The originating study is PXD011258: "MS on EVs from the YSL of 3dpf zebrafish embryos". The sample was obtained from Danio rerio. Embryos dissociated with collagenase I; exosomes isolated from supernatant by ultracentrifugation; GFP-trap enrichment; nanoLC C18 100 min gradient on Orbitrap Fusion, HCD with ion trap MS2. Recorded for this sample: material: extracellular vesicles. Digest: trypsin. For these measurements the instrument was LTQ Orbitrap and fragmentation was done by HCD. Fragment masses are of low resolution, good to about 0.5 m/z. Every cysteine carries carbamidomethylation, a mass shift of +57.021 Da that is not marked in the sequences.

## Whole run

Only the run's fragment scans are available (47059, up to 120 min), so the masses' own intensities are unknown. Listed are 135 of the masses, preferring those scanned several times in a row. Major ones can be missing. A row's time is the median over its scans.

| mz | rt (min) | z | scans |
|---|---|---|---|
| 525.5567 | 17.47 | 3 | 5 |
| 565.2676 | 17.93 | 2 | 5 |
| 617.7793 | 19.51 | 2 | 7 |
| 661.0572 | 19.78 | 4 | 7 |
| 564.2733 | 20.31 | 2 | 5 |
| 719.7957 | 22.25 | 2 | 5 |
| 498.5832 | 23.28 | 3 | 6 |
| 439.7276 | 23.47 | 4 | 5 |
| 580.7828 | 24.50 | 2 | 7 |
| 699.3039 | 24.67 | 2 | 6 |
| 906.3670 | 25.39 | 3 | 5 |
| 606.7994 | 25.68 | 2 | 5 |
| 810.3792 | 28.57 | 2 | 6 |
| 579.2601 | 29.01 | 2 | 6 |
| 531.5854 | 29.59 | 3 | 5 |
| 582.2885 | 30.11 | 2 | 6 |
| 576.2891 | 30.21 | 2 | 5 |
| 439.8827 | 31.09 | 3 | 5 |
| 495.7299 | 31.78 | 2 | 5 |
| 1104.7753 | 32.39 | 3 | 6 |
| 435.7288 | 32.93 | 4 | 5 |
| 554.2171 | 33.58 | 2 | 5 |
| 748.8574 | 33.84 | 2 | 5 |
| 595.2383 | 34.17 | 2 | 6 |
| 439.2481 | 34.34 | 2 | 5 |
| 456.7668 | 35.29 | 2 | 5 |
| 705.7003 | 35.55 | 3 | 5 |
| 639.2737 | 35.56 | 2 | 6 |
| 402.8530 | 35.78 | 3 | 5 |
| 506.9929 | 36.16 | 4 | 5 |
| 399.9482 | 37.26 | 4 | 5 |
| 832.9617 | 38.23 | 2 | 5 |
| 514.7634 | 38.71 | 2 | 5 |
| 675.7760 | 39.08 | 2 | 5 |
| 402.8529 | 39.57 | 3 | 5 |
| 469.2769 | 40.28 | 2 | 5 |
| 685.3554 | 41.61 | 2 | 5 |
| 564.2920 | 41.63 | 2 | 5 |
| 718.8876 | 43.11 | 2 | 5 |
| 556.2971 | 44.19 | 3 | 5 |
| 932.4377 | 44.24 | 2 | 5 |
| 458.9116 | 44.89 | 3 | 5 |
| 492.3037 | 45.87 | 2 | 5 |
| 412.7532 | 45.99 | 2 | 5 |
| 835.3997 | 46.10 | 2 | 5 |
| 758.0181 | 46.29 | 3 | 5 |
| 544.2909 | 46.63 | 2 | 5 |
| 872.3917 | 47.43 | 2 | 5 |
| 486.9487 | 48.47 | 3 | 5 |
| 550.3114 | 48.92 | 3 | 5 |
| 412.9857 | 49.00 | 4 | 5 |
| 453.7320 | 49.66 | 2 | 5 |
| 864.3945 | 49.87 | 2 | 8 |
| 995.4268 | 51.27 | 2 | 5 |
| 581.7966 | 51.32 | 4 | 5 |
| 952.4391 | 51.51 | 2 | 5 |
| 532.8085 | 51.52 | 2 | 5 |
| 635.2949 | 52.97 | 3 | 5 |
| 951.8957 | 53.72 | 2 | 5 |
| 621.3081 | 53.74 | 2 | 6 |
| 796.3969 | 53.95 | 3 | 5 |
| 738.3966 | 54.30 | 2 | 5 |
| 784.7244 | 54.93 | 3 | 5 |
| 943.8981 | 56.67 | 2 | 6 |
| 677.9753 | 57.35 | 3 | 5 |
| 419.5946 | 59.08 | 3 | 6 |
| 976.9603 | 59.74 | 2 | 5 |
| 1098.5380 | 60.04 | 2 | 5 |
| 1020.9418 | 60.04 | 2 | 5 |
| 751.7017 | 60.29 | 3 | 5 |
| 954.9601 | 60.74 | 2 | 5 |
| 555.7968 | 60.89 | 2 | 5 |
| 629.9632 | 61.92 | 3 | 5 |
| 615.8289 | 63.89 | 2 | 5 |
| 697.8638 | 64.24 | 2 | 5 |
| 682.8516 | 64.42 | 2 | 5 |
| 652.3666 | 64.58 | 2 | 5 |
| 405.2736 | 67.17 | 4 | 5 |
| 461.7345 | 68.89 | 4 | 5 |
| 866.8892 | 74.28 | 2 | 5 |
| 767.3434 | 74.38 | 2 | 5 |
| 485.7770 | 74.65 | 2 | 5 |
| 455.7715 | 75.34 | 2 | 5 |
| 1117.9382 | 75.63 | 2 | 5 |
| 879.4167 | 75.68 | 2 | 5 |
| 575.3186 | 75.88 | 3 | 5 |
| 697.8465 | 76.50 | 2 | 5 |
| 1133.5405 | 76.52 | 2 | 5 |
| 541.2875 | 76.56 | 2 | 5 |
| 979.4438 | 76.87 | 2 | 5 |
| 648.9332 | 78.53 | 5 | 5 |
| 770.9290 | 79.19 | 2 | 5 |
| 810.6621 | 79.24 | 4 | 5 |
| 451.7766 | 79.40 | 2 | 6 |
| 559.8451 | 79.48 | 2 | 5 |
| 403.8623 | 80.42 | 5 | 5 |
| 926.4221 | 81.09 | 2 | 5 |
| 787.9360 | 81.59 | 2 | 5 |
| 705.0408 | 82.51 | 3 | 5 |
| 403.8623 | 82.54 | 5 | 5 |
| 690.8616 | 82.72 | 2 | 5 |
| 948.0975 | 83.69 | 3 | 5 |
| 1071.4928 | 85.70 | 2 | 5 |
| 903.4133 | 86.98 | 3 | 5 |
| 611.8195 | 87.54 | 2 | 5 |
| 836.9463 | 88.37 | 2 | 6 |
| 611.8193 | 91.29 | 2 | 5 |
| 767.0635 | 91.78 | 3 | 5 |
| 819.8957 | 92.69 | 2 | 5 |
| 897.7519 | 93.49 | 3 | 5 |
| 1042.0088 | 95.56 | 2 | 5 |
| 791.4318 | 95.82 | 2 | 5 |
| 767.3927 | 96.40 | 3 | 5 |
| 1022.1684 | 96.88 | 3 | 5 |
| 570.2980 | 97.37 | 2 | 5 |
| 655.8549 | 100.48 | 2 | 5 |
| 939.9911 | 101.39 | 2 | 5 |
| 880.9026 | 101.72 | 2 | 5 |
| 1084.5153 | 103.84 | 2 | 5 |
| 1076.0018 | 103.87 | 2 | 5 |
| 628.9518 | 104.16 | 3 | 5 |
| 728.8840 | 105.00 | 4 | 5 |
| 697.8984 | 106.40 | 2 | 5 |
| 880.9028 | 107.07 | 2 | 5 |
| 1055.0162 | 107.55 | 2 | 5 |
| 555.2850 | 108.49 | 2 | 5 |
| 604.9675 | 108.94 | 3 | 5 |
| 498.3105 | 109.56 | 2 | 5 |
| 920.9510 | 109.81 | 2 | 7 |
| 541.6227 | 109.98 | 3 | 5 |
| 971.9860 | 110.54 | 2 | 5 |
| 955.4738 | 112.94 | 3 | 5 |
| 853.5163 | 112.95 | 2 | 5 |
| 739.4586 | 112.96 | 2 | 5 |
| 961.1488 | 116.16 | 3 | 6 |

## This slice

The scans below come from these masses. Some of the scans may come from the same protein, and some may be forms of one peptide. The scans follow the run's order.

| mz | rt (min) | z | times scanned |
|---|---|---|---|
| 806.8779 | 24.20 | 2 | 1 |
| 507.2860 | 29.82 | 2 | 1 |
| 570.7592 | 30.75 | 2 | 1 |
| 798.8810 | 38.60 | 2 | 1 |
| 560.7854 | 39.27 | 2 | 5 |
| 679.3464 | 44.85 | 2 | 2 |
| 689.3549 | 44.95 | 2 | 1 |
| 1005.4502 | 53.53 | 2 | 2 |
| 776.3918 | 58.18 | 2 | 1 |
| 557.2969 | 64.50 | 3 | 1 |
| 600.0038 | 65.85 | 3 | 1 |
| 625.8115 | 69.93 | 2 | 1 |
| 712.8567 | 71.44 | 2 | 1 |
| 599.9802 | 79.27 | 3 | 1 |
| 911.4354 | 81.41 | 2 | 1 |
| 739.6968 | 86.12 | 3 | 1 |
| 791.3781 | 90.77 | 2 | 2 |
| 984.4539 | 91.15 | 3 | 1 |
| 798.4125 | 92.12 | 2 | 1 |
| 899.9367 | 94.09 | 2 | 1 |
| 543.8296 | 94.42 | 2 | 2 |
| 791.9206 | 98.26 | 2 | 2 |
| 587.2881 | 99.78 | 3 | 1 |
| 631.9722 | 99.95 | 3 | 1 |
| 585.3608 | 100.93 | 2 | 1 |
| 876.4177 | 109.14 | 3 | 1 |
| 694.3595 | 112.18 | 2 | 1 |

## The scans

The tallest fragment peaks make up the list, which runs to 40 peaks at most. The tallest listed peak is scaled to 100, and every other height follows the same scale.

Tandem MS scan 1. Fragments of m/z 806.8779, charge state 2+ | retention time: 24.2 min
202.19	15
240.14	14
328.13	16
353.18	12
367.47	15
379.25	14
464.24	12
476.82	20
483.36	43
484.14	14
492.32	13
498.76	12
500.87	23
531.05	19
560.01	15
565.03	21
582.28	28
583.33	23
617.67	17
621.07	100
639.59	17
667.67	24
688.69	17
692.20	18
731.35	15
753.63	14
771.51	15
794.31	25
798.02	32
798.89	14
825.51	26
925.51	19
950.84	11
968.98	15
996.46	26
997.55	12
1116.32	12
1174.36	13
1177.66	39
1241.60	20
Fragment matches: 483.36 y4, 582.28 y5 +V, 925.51 y8 +TNQ, 996.46 y9 +A, 498.76 y9 2+, 621.07 y11 2+ +PM(+15.99), 202.19 b2 +NS, 771.51 b8-H2O, 798.02 precursor-H2O 2+, 997.55 y9 13C
Best candidate: NSGNPM(+15.99)ATNQVPNPR
ID confidence: high, 90%

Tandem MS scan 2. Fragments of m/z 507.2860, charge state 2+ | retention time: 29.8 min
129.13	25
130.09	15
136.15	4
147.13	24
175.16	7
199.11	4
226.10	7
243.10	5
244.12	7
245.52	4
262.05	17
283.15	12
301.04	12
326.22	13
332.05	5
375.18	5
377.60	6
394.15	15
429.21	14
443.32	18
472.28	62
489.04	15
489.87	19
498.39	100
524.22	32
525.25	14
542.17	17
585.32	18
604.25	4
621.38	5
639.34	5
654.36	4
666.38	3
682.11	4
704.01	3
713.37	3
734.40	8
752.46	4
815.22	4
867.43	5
Fragment matches: 147.13 y1 +K, 244.12 y2 +P, 472.28 y4 +ID, 585.32 y5 +I, 713.37 y6 +K, 301.04 b3 +DNA, 429.21 b4 +K, 542.17 b5 +I, 867.43 b8 +IDP, 129.13 y1-H2O, 226.10 y2-H2O, 283.15 b3-H2O, 524.22 b5-H2O, 752.46 b7-H2O, 498.39 precursor-H2O 2+
Best candidate: DNAKIIDPK
ID confidence: moderate, 70%

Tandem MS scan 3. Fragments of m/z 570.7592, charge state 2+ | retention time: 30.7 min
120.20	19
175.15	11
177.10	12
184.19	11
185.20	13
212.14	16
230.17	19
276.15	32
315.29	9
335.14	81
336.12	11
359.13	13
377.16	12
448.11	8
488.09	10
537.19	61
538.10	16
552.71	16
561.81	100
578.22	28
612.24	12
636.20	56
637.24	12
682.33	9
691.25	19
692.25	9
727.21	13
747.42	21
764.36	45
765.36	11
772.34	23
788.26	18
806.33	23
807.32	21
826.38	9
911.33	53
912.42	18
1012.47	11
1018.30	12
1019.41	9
Fragment matches: 175.15 y1 +R, 335.14 y2 +C, 537.19 y4 +SD, 636.20 y5 +V, 764.36 y6 +Q, 911.33 y7 +F, 1012.47 y8 +T, 230.17 b2 +QT, 377.16 b3 +F, 691.25 b6 +QVS, 806.33 b7 +D, 212.14 b2-H2O, 359.13 b3-H2O, 788.26 b7-H2O, 561.81 precursor-H2O 2+, 120.20 imm(F), 538.10 y4 13C, 637.24 y5 13C, 692.25 b6 13C, 765.36 y6 13C, 912.42 y7 13C
Best candidate: QTFQVSDCR
ID confidence: very high, 99%

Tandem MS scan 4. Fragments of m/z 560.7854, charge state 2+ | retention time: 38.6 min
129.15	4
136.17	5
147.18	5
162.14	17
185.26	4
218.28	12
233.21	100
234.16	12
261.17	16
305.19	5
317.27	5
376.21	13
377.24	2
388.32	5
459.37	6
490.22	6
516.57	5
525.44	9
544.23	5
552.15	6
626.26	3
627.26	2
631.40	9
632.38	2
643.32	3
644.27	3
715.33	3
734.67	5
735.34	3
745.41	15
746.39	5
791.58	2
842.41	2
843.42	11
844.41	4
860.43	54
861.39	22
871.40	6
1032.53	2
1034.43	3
Fragment matches: 147.18 y1 +K, 745.41 y7, 860.43 y8 +D, 376.21 b3 +FLD, 129.15 y1-H2O, 233.21 a2, 261.17 y2 or b2, 843.42 b8-NH3 or y8-NH3, 377.24 b3 13C, 746.39 y7 13C, 861.39 y8 13C
Best candidate: FLDENGALNK
ID confidence: moderate, 70%

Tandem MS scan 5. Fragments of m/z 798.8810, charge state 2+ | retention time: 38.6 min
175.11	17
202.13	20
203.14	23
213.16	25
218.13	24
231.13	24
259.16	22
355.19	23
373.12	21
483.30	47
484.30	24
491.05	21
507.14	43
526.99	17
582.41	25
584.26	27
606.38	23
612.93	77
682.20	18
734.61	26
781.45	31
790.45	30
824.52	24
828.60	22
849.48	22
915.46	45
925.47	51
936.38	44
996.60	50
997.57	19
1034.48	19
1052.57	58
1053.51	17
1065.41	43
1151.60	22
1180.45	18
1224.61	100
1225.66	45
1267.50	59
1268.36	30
Against scan 1, this peptide measures about 15.99 Da lighter. The peaks in common include that scan's b2, y4, y5, y8 and y9. Shifted by that mass, divided by the ion's charge: that scan's y11 2+ to 612.93.
Fragment matches: 175.11 y1 +R, 483.30 y4 +PNP, 582.41 y5 +V, 824.52 y7 +NQ, 925.47 y8 +T, 996.60 y9 +A, 1224.61 y11 +PM, 612.93 y11 2+, 202.13 b2 +NS, 259.16 b3 +G, 373.12 b4 +N, 355.19 b4-H2O, 584.26 b6-NH3, 231.13 a3, 997.57 y9 13C, 1225.66 y11 13C
Best candidate: NSGNPMATNQVPNPR
ID confidence: very high, 99%

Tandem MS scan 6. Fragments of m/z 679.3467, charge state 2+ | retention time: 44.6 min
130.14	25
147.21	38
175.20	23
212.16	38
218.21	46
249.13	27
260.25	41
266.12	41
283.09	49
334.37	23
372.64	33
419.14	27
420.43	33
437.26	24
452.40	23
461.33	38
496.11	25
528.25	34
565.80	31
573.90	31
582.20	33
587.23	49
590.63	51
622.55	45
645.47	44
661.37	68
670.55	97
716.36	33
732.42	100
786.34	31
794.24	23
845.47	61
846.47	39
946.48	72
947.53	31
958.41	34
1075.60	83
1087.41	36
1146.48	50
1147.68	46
Fragment matches: 175.20 y1 +R, 645.47 y5, 732.42 y6 +S, 845.47 y7 +I, 946.48 y8 +T, 1075.60 y9 +E, 1146.48 y10 +A, 573.90 y10 2+, 622.55 y11 2+ +P, 212.16 b2 +NP, 283.09 b3 +A, 266.12 b3-NH3, 496.11 b5-NH3, 670.55 precursor-H2O 2+, 846.47 y7 13C, 947.53 y8 13C
Best candidate: NPAETISHVAYR
ID confidence: very high, 98%

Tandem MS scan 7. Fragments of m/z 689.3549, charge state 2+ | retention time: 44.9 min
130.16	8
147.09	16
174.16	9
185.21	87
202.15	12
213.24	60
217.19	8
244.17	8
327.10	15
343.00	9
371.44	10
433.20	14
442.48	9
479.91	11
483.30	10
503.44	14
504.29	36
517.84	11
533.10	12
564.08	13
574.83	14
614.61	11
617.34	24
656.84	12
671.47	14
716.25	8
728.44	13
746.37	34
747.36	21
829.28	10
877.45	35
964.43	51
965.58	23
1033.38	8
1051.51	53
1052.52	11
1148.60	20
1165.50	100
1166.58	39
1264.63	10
Fragment matches: 147.09 y1 +K, 433.20 y4 +QSA, 504.29 y5 +A, 617.34 y6 +L, 746.37 y7 +E, 877.45 y8 +M, 964.43 y9 +S, 1051.51 y10 +S, 1165.50 y11 +N, 1264.63 y12 +V, 213.24 b2 +IV, 327.10 b3 +N, 130.16 y1-NH3, 728.44 y7-H2O, 1033.38 y10-H2O, 1148.60 y11-NH3, 483.30 b5-H2O, 185.21 a2, 747.36 y7 13C, 965.58 y9 13C, 1052.52 y10 13C, 1166.58 y11 13C
Best candidate: IVNSSMELAQSAK
ID confidence: very high, 99%

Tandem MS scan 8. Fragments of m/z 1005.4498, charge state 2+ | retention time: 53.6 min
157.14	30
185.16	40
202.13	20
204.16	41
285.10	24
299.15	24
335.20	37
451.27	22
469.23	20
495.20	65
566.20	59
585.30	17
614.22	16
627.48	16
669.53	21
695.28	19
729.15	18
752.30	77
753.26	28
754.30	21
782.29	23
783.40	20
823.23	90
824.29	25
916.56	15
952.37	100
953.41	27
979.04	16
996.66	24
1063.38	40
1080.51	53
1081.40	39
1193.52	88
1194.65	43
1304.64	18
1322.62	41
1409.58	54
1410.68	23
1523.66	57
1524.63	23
Fragment matches: 204.16 y2 +GK, 335.20 y3 +M, 495.20 y4 +C, 566.20 y5 +A, 695.28 y6 +E, 752.30 y7 +G, 823.23 y8 +A, 952.37 y9 +E, 1080.51 y10 +Q, 1193.52 y11 +L, 1322.62 y12 +E, 1409.58 y13 +S, 1523.66 y14 +N, 185.16 b2 +AL, 299.15 b3 +N, 1063.38 y10-NH3, 1304.64 y12-H2O, 469.23 b5-H2O, 157.14 a2, 996.66 precursor-H2O 2+, 753.26 y7 13C, 824.29 y8 13C, 953.41 y9 13C, 1081.40 y10 13C, 1194.65 y11 13C, 1410.68 y13 13C, 1524.63 y14 13C
Best candidate: ALNSTNSELQEAGEACMGK
ID confidence: very high, 99%

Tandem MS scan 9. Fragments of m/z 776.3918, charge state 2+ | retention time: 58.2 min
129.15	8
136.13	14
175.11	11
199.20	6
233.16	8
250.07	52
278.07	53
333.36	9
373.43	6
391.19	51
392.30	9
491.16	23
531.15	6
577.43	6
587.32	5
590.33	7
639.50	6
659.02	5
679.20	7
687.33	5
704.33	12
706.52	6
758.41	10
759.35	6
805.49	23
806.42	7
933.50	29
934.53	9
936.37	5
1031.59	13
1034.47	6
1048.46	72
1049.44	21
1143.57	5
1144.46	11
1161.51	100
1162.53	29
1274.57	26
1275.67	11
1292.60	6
Fragment matches: 175.11 y1 +R, 333.36 y3 +SA, 491.16 y5 +SA, 590.33 y6 +V, 704.33 y7 +N, 805.49 y8 +T, 933.50 y9 +Q, 1048.46 y10 +D, 1161.51 y11 +L, 1274.57 y12 +I, 278.07 b2 +NY, 391.19 b3 +I, 687.33 y7-NH3, 1143.57 y11-H2O, 1144.46 y11-NH3, 250.07 a2, 136.13 imm(Y), 392.30 b3 13C, 806.42 y8 13C, 934.53 y9 13C, 1049.44 y10 13C, 1162.53 y11 13C, 1275.67 y12 13C
Best candidate: NYILDQTNVSASAR
ID confidence: very high, 99%

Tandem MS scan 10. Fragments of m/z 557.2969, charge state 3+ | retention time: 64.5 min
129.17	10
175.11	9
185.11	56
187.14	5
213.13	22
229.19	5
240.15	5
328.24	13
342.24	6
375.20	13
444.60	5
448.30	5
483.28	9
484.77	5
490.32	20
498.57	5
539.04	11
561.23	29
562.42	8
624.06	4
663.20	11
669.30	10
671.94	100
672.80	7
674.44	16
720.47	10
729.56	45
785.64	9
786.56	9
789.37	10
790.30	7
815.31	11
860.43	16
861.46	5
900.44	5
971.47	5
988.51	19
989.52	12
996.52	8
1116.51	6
Fragment matches: 175.11 y1 +R, 375.20 y3 +SL, 490.32 y4 +D, 561.23 y5 +A, 674.44 y6 +L, 789.37 y7 +D, 860.43 y8 +A, 988.51 y9 +Q, 1116.51 y10 +K, 671.94 y12 2+ +PE, 448.30 y12 3+, 729.56 y13 2+ +D, 213.13 b2 +VL, 328.24 b3 +D, 996.52 b9, 971.47 y9-NH3, 720.47 y13-H2O 2+, 185.11 a2, 562.42 y5 13C, 861.46 y8 13C, 989.52 y9 13C
Best candidate: VLDPEKQADLADSLR
ID confidence: very high, 99%

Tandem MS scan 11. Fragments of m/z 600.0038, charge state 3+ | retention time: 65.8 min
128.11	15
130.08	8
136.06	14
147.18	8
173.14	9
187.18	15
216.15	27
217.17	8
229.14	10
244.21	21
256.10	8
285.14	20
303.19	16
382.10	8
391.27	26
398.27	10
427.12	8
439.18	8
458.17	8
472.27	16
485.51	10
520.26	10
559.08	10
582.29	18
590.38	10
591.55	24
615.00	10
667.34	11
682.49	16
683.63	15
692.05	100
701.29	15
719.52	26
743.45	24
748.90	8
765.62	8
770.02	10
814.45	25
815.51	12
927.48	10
Fragment matches: 147.18 y1 +K, 472.27 y4 +PVE, 701.29 y6 +TK, 814.45 y7 +L, 927.48 y8 +L, 615.00 y11 2+ +TEA, 692.05 y13 2+ +PG, 748.90 y14 2+ +I, 216.15 b2 +SQ, 303.19 b3 +S, 130.08 y1-NH3, 582.29 y5-H2O, 285.14 b3-H2O, 398.27 b4-H2O, 427.12 b9-H2O 2+, 815.51 y7 13C
Best candidate: SQSIPGTEALLTKPVEK
ID confidence: very high, 99%

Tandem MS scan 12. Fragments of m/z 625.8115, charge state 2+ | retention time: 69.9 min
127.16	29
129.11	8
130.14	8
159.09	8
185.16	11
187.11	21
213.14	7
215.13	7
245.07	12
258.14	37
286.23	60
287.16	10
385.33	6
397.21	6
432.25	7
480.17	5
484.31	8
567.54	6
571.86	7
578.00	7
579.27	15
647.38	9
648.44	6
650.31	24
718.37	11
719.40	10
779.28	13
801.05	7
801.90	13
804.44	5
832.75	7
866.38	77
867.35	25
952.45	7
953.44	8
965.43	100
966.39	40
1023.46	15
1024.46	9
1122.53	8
Fragment matches: 432.25 y3 +QER, 579.27 y4 +F, 650.31 y5 +A, 779.28 y6 +E, 866.38 y7 +S, 965.43 y8 +V, 286.23 b2 +VW, 385.33 b3 +V, 258.14 a2, 159.09 imm(W), 867.35 y7 13C, 966.39 y8 13C
Best candidate: VWVSEAFQER
ID confidence: very high, 99%

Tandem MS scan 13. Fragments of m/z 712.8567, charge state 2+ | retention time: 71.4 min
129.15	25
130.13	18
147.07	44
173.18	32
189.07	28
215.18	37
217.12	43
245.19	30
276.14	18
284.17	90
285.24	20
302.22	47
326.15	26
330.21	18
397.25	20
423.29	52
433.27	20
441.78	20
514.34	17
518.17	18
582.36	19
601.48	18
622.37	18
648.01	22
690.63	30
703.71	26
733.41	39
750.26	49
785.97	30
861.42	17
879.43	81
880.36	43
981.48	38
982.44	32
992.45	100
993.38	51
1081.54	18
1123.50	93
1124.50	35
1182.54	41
Fragment matches: 147.07 y1 +K, 276.14 y2 +E, 423.29 y3 +F, 622.37 y5 +QA, 750.26 y6 +Q, 879.43 y7 +E, 992.45 y8 +L, 1123.50 y9 +M, 189.07 b2 +ST, 302.22 b3 +L, 433.27 b4 +M, 129.15 y1-H2O, 861.42 y7-H2O, 284.17 b3-H2O, 518.17 a5, 703.71 precursor-H2O 2+, 880.36 y7 13C, 993.38 y8 13C, 1124.50 y9 13C
Best candidate: STLMLEQQAFEK
ID confidence: very high, 99%

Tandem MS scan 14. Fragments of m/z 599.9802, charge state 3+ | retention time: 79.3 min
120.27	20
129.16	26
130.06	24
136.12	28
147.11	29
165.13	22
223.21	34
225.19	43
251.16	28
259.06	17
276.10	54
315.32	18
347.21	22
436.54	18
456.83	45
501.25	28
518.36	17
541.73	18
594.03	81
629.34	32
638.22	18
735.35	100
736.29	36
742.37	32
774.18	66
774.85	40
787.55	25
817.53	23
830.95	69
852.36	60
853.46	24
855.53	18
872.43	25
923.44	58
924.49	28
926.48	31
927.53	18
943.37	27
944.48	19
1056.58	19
Fragment matches: 147.11 y1 +K, 276.10 y2 +E, 638.22 y5 +NFT, 735.35 y6 +P, 872.43 y7 +H, 436.54 y7 2+, 943.37 y8 +A, 1056.58 y9 +L, 787.55 y13 2+, 830.95 y14 2+ +S, 225.19 b2 +HS, 501.25 b4 +LY, 251.16 b4 2+, 629.34 b5 +Q, 742.37 b6 +L, 855.53 b7 +L, 926.48 b8 +A, 129.16 y1-H2O, 259.06 y2-NH3, 817.53 b14-H2O 2+, 315.32 b5 2+ or y8 3+, 594.03 precursor-H2O 3+, 136.12 imm(Y), 736.29 y6 13C, 927.53 b8 13C, 944.48 y8 13C
Best candidate: HSLYQLLAHPNFTEK
ID confidence: very high, 99%

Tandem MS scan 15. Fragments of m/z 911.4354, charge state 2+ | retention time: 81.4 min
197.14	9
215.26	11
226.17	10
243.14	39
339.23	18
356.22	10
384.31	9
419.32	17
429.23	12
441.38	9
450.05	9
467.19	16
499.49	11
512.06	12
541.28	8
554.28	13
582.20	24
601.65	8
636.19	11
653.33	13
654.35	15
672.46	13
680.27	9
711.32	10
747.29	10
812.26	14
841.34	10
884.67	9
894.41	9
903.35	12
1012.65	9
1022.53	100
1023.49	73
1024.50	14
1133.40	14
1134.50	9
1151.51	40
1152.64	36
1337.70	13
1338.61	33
Fragment matches: 419.32 y4, 582.20 y5 +Y, 711.32 y6 +E, 812.26 y7 +T, 1022.53 y9 +PL, 512.06 y9 2+, 1151.51 y10 +E, 1337.70 y11 +W, 243.14 b2 +EL, 339.23 b3-H2O, 467.19 b4-H2O, 653.33 b5-H2O, 654.35 b5-NH3, 215.26 a2, 1023.49 y9 13C, 1152.64 y10 13C
Best candidate: ELNQWEPLTEYGQSK
ID confidence: very high, 99%

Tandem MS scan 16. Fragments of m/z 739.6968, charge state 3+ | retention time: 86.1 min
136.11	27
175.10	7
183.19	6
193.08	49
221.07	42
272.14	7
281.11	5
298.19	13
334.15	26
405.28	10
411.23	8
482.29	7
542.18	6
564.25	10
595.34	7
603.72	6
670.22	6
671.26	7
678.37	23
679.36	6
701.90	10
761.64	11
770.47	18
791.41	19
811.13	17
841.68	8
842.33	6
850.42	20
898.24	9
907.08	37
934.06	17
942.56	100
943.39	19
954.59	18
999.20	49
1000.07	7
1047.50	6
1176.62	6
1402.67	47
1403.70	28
Fragment matches: 175.10 y1 +R, 564.25 y4 +FIE, 678.37 y5 +N, 791.41 y6 +L, 1047.50 y8 +QQ, 1176.62 y9 +E, 1402.67 y11 +PE, 701.90 y11 2+, 850.42 y13 2+ +CH, 907.08 y14 2+ +I, 942.56 y15 2+ +A, 999.20 y16 2+ +L, 221.07 b2 +GY, 334.15 b3 +L, 405.28 b4 +A, 193.08 a2, 770.47 y12 2+ or b13 2+, 841.68 y13-H2O 2+ or y13-NH3 2+, 898.24 y14-H2O 2+ or y14-NH3 2+, 136.11 imm(Y), 679.36 y5 13C, 1403.70 y11 13C
Best candidate: GYLAICHPEEQQLNFIER
ID confidence: very high, 99%

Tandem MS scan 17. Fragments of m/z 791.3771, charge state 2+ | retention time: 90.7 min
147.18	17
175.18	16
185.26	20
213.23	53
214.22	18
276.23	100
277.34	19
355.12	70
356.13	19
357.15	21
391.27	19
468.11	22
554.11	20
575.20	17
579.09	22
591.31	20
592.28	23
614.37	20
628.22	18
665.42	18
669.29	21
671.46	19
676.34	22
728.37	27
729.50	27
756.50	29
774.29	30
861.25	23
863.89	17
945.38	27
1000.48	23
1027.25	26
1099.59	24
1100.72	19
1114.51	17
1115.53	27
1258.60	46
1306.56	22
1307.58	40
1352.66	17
Fragment matches: 175.18 y1 +R, 276.23 y2 +T, 391.27 y3 +D, 591.31 y5 +SL, 728.37 y6 +H, 1114.51 y10, 614.37 y11 2+ +L, 355.12 b3 +(-17.03)-QDQ, 468.11 b4 +L, 1306.56 b12, 669.29 y12-H2O 2+, 356.13 b3 13C
Best candidate: (-17.03)-QDQLSDALHSLDTR
ID confidence: very high, 99%

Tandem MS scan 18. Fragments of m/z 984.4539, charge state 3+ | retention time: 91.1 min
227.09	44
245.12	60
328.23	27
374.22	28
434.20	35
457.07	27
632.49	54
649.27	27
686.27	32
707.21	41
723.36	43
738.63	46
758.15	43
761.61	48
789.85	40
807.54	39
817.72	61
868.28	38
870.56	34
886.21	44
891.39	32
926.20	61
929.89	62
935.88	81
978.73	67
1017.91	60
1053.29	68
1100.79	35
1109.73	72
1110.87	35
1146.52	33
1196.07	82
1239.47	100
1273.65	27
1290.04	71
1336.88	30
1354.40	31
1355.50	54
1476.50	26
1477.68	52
Fragment matches: 868.28 y7, 1476.50 y12, 807.54 y13 2+ +H, 935.88 y15 2+ +EQ, 1017.91 y16 2+ +Y, 1053.29 y17 2+ +A, 1109.73 y18 2+ +I, 1239.47 y21 2+ +STA, 1290.04 y22 2+ +T, 1354.40 y23 2+ +E, 245.12 b2 +FP, 374.22 b3 +E, 738.63 b13 2+, 227.09 b2-H2O, 457.07 b4-H2O
Best candidate: FPETSTAIAYEQHGFFEQAQETYEK
ID confidence: high, 90%

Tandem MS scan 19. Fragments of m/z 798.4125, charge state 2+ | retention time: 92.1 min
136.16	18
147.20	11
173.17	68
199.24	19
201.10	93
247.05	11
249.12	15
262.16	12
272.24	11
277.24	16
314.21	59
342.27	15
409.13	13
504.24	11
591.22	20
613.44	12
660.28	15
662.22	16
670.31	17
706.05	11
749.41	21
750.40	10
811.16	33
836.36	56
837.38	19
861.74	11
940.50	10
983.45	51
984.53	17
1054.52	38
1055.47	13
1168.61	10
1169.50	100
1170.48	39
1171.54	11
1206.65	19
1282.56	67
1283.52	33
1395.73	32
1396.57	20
Fragment matches: 147.20 y1 +K, 504.24 y4 +EEV, 591.22 y5 +S, 662.22 y6 +A, 749.41 y7 +S, 836.36 y8 +S, 983.45 y9 +F, 1054.52 y10 +A, 1169.50 y11 +D, 1282.56 y12 +L, 1395.73 y13 +I, 201.10 b2 +TV, 314.21 b3 +I, 613.44 b6 +LDA, 409.13 b4-H2O, 173.17 a2, 750.40 y7 13C, 837.38 y8 13C, 984.53 y9 13C, 1055.47 y10 13C, 1170.48 y11 13C, 1283.52 y12 13C, 1396.57 y13 13C
Best candidate: TVILDAFSSASEEVK
ID confidence: very high, 99%

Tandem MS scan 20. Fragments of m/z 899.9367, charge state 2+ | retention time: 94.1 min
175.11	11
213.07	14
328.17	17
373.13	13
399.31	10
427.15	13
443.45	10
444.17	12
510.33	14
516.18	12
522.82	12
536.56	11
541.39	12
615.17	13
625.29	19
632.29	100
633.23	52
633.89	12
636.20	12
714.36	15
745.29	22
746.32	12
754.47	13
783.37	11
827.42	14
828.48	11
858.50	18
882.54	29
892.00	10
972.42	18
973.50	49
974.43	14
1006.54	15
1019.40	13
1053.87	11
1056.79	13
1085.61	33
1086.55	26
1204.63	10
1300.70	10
Fragment matches: 175.11 y1 +R, 632.29 y5, 745.29 y6 +I, 858.50 y7 +L, 972.42 y8 +N, 1085.61 y9 +I, 615.17 b6, 714.36 b7 +V, 827.42 b8 +I, 633.23 y5 13C, 746.32 y6 13C, 1086.55 y9 13C
Best candidate: ATDPDDVINLIPACER
ID confidence: high, 90%

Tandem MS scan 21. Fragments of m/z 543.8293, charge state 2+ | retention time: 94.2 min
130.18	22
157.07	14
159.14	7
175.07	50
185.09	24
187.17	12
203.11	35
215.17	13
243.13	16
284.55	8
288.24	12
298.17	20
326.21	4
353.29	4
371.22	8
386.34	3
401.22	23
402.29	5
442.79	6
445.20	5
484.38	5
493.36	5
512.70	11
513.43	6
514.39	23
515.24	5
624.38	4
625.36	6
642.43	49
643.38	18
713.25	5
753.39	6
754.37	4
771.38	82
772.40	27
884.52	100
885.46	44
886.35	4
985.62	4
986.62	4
Fragment matches: 288.24 y2 +IR, 401.22 y3 +L, 514.39 y4 +L, 642.43 y5 +Q, 771.38 y6 +E, 386.34 y6 2+, 884.52 y7 +L, 442.79 y7 2+, 985.62 y8 +T, 493.36 y8 2+, 203.11 b2 +TT, 445.20 b4 +LE, 157.07 y1-H2O, 624.38 y5-H2O, 625.36 y5-NH3, 753.39 y6-H2O, 484.38 y8-H2O 2+, 185.09 b2-H2O, 298.17 b3-H2O, 175.07 y1 or a2, 402.29 y3 13C, 515.24 y4 13C, 643.38 y5 13C, 772.40 y6 13C, 885.46 y7 13C
Best candidate: TTLEQLLIR
ID confidence: very high, 99%

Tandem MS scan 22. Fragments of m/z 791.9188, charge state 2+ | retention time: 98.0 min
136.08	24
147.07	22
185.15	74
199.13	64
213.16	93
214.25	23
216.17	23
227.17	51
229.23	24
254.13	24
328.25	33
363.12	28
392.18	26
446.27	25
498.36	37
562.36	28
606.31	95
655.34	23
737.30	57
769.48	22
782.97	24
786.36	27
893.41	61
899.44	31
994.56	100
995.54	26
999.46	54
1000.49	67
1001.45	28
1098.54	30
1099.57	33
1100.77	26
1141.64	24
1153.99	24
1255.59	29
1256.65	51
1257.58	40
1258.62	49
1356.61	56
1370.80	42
Fragment matches: 147.07 y1 +K, 606.31 y5, 737.30 y6 +M, 893.41 y8 +GV, 994.56 y9 +T, 1141.64 y10 +F, 1255.59 y11 +N, 1356.61 y12 +T, 227.17 b2 +IL, 328.25 b3 +T, 562.36 y10-H2O 2+, 199.13 a2, 782.97 precursor-H2O 2+, 995.54 y9 13C
Best candidate: ILTNFTGVMPSQFK
ID confidence: very high, 99%

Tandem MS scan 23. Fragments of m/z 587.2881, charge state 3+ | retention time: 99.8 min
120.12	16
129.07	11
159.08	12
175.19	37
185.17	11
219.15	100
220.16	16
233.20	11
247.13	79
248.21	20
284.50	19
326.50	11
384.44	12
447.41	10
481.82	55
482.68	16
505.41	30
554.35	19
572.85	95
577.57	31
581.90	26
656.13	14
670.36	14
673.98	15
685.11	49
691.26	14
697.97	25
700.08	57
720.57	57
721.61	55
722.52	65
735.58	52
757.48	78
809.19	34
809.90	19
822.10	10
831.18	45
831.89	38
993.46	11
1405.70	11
Fragment matches: no ion series assigned
Best candidate: unidentified

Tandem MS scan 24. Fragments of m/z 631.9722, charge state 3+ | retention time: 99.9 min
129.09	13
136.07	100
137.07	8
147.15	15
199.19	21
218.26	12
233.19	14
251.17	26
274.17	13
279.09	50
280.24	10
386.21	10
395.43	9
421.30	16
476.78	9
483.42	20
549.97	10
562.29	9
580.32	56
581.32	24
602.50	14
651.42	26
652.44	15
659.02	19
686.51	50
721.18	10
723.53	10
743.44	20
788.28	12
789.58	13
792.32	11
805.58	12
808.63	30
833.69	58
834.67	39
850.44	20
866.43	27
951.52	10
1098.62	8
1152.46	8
Fragment matches: 147.15 y1 +K, 218.26 y2 +A, 386.21 y4 +PA, 483.42 y5 +P, 580.32 y6 +P, 651.42 y7 +A, 951.52 y9 +YH, 1098.62 y10 +F, 549.97 y10 2+, 686.51 y12 2+ +CL, 808.63 y14 2+ +ML, 279.09 b2 +YD, 129.09 y1-H2O, 562.29 y6-H2O, 251.17 a2, 136.07 imm(Y), 581.32 y6 13C
Best candidate: YDMLCLFYHAPPPAAK
ID confidence: very high, 99%

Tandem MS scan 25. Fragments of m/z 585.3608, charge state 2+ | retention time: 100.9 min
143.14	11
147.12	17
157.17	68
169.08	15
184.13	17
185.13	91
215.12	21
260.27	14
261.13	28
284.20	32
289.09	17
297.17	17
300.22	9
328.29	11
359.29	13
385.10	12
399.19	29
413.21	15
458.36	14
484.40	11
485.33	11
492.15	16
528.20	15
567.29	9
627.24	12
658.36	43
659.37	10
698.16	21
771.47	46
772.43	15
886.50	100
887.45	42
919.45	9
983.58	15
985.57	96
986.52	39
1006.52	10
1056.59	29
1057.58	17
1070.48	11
Fragment matches: 147.12 y1 +K, 260.27 y2 +I, 359.29 y3 +V, 458.36 y4 +V, 658.36 y6 +AE, 771.47 y7 +L, 886.50 y8 +D, 985.57 y9 +V, 1056.59 y10 +A, 185.13 b2 +LA, 284.20 b3 +V, 399.19 b4 +D, 157.17 a2, 659.37 y6 13C, 772.43 y7 13C, 887.45 y8 13C, 986.52 y9 13C, 1057.58 y10 13C
Best candidate: LAVDLAEVVIK
ID confidence: very high, 99%

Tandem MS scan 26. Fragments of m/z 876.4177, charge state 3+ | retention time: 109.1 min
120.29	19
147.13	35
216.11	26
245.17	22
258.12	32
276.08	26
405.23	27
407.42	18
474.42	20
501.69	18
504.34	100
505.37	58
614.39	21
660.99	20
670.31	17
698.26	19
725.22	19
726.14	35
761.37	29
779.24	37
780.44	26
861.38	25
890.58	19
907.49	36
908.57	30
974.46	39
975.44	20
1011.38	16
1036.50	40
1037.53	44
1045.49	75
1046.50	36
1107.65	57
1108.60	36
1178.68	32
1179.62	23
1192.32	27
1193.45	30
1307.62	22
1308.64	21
Fragment matches: 147.13 y1 +K, 407.42 y3 +FI, 504.34 y4 +P, 907.49 y7 +QFQ, 1036.50 y8 +E, 1107.65 y9 +A, 1178.68 y10 +A, 1307.62 y11 +E, 216.11 b2 +SQ, 698.26 b6, 861.38 b7 +Y, 974.46 b8 +L, 1045.49 b9 +A, 660.99 b11 2+ +FQ, 725.22 b12 2+ +E, 614.39 y5-H2O, 890.58 y7-NH3, 670.31 a6, 120.29 imm(F), 975.44 b8 13C, 1046.50 b9 13C, 1108.60 y9 13C, 1179.62 y10 13C, 1308.64 y11 13C
Best candidate: SQESEHYLAFQEAAEQFQPFIK
ID confidence: very high, 99%

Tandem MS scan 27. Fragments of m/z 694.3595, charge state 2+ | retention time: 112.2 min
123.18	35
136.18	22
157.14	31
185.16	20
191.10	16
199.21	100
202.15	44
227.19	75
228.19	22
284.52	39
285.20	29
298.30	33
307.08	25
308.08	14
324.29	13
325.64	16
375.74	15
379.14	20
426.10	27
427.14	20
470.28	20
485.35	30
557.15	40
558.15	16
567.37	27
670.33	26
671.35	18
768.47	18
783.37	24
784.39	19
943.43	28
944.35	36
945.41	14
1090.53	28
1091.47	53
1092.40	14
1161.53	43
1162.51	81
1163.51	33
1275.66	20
Fragment matches: 307.08 y2 +CK, 470.28 y3 +Y, 557.15 y4 +S, 670.33 y5 +L, 783.37 y6 +L, 943.43 y7 +C, 1090.53 y8 +F, 1161.53 y9 +A, 227.19 b2 +LL, 298.30 b3 +A, 199.21 a2, 136.18 imm(Y), 558.15 y4 13C
Best candidate: LLAFCLLSYCK
ID confidence: very high, 99%

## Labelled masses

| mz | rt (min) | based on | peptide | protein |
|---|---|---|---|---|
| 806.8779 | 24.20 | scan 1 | NSGNPM(+15.99)ATNQVPNPR | trrap |
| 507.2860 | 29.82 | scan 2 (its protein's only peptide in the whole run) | DNAKIIDPK (uncertain) | gstt1b, if the peptide is right (rests on one peptide) |
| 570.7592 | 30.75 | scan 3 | QTFQVSDCR | trrap |
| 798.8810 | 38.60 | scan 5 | NSGNPMATNQVPNPR | trrap |
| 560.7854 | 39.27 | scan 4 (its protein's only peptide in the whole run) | FLDENGALNK (uncertain) | cyp1c1, if the peptide is right (rests on one peptide) |
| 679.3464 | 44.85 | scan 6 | NPAETISHVAYR | trrap |
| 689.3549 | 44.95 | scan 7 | IVNSSMELAQSAK | trrap |
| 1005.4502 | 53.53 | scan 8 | ALNSTNSELQEAGEACMGK | trrap |
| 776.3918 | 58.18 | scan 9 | NYILDQTNVSASAR | hnrnpua |
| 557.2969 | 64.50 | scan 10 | VLDPEKQADLADSLR | trrap |
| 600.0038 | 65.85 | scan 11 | SQSIPGTEALLTKPVEK | trrap |
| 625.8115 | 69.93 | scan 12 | VWVSEAFQER | trrap |
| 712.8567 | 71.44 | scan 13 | STLMLEQQAFEK | trrap |
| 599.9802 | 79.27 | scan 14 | HSLYQLLAHPNFTEK | trrap |
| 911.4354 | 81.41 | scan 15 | ELNQWEPLTEYGQSK | trrap |
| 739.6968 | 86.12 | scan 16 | GYLAICHPEEQQLNFIER | trrap |
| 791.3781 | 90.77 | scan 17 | (-17.03)-QDQLSDALHSLDTR | ckap4 |
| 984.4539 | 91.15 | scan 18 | FPETSTAIAYEQHGFFEQAQETYEK | trrap |
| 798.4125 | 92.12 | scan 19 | TVILDAFSSASEEVK | cand1 |
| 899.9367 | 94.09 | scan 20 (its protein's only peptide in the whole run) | ATDPDDVINLIPACER | sypb (rests on one peptide) |
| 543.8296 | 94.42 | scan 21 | TTLEQLLIR | trrap |
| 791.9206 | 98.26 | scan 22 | ILTNFTGVMPSQFK | cnot1 |
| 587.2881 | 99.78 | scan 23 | no label | - |
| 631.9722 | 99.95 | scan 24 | YDMLCLFYHAPPPAAK | casq2 |
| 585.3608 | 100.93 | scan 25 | LAVDLAEVVIK | trrap |
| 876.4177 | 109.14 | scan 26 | SQESEHYLAFQEAAEQFQPFIK | casq2 |
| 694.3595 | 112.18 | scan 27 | LLAFCLLSYCK | trrap |

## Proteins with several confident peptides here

- Scans 1, 3, 5, 6, 7, 8, 10, 11, 12, 13, 14, 15, 16, 18, 21, 25 and 27: 16 peptides of Transformation/transcription domain-associated protein (trrap, A0A0R4ITC5). These scans cover residues 528-536, 728-740, 871-882, 971-985, 1197-1205, 1382-1400, 1648-1657, 1673-1683, 1793-1807, 1983-1993, 2053-2069, 2355-2369, 2685-2696, 2750-2774, 2806-2820 and 2865-2882 of its 3841 residues.
- Scans 24 and 26: 2 peptides of Calsequestrin (casq2, Q6DI16). These scans cover residues 50-65 and 174-195 of its 409 residues.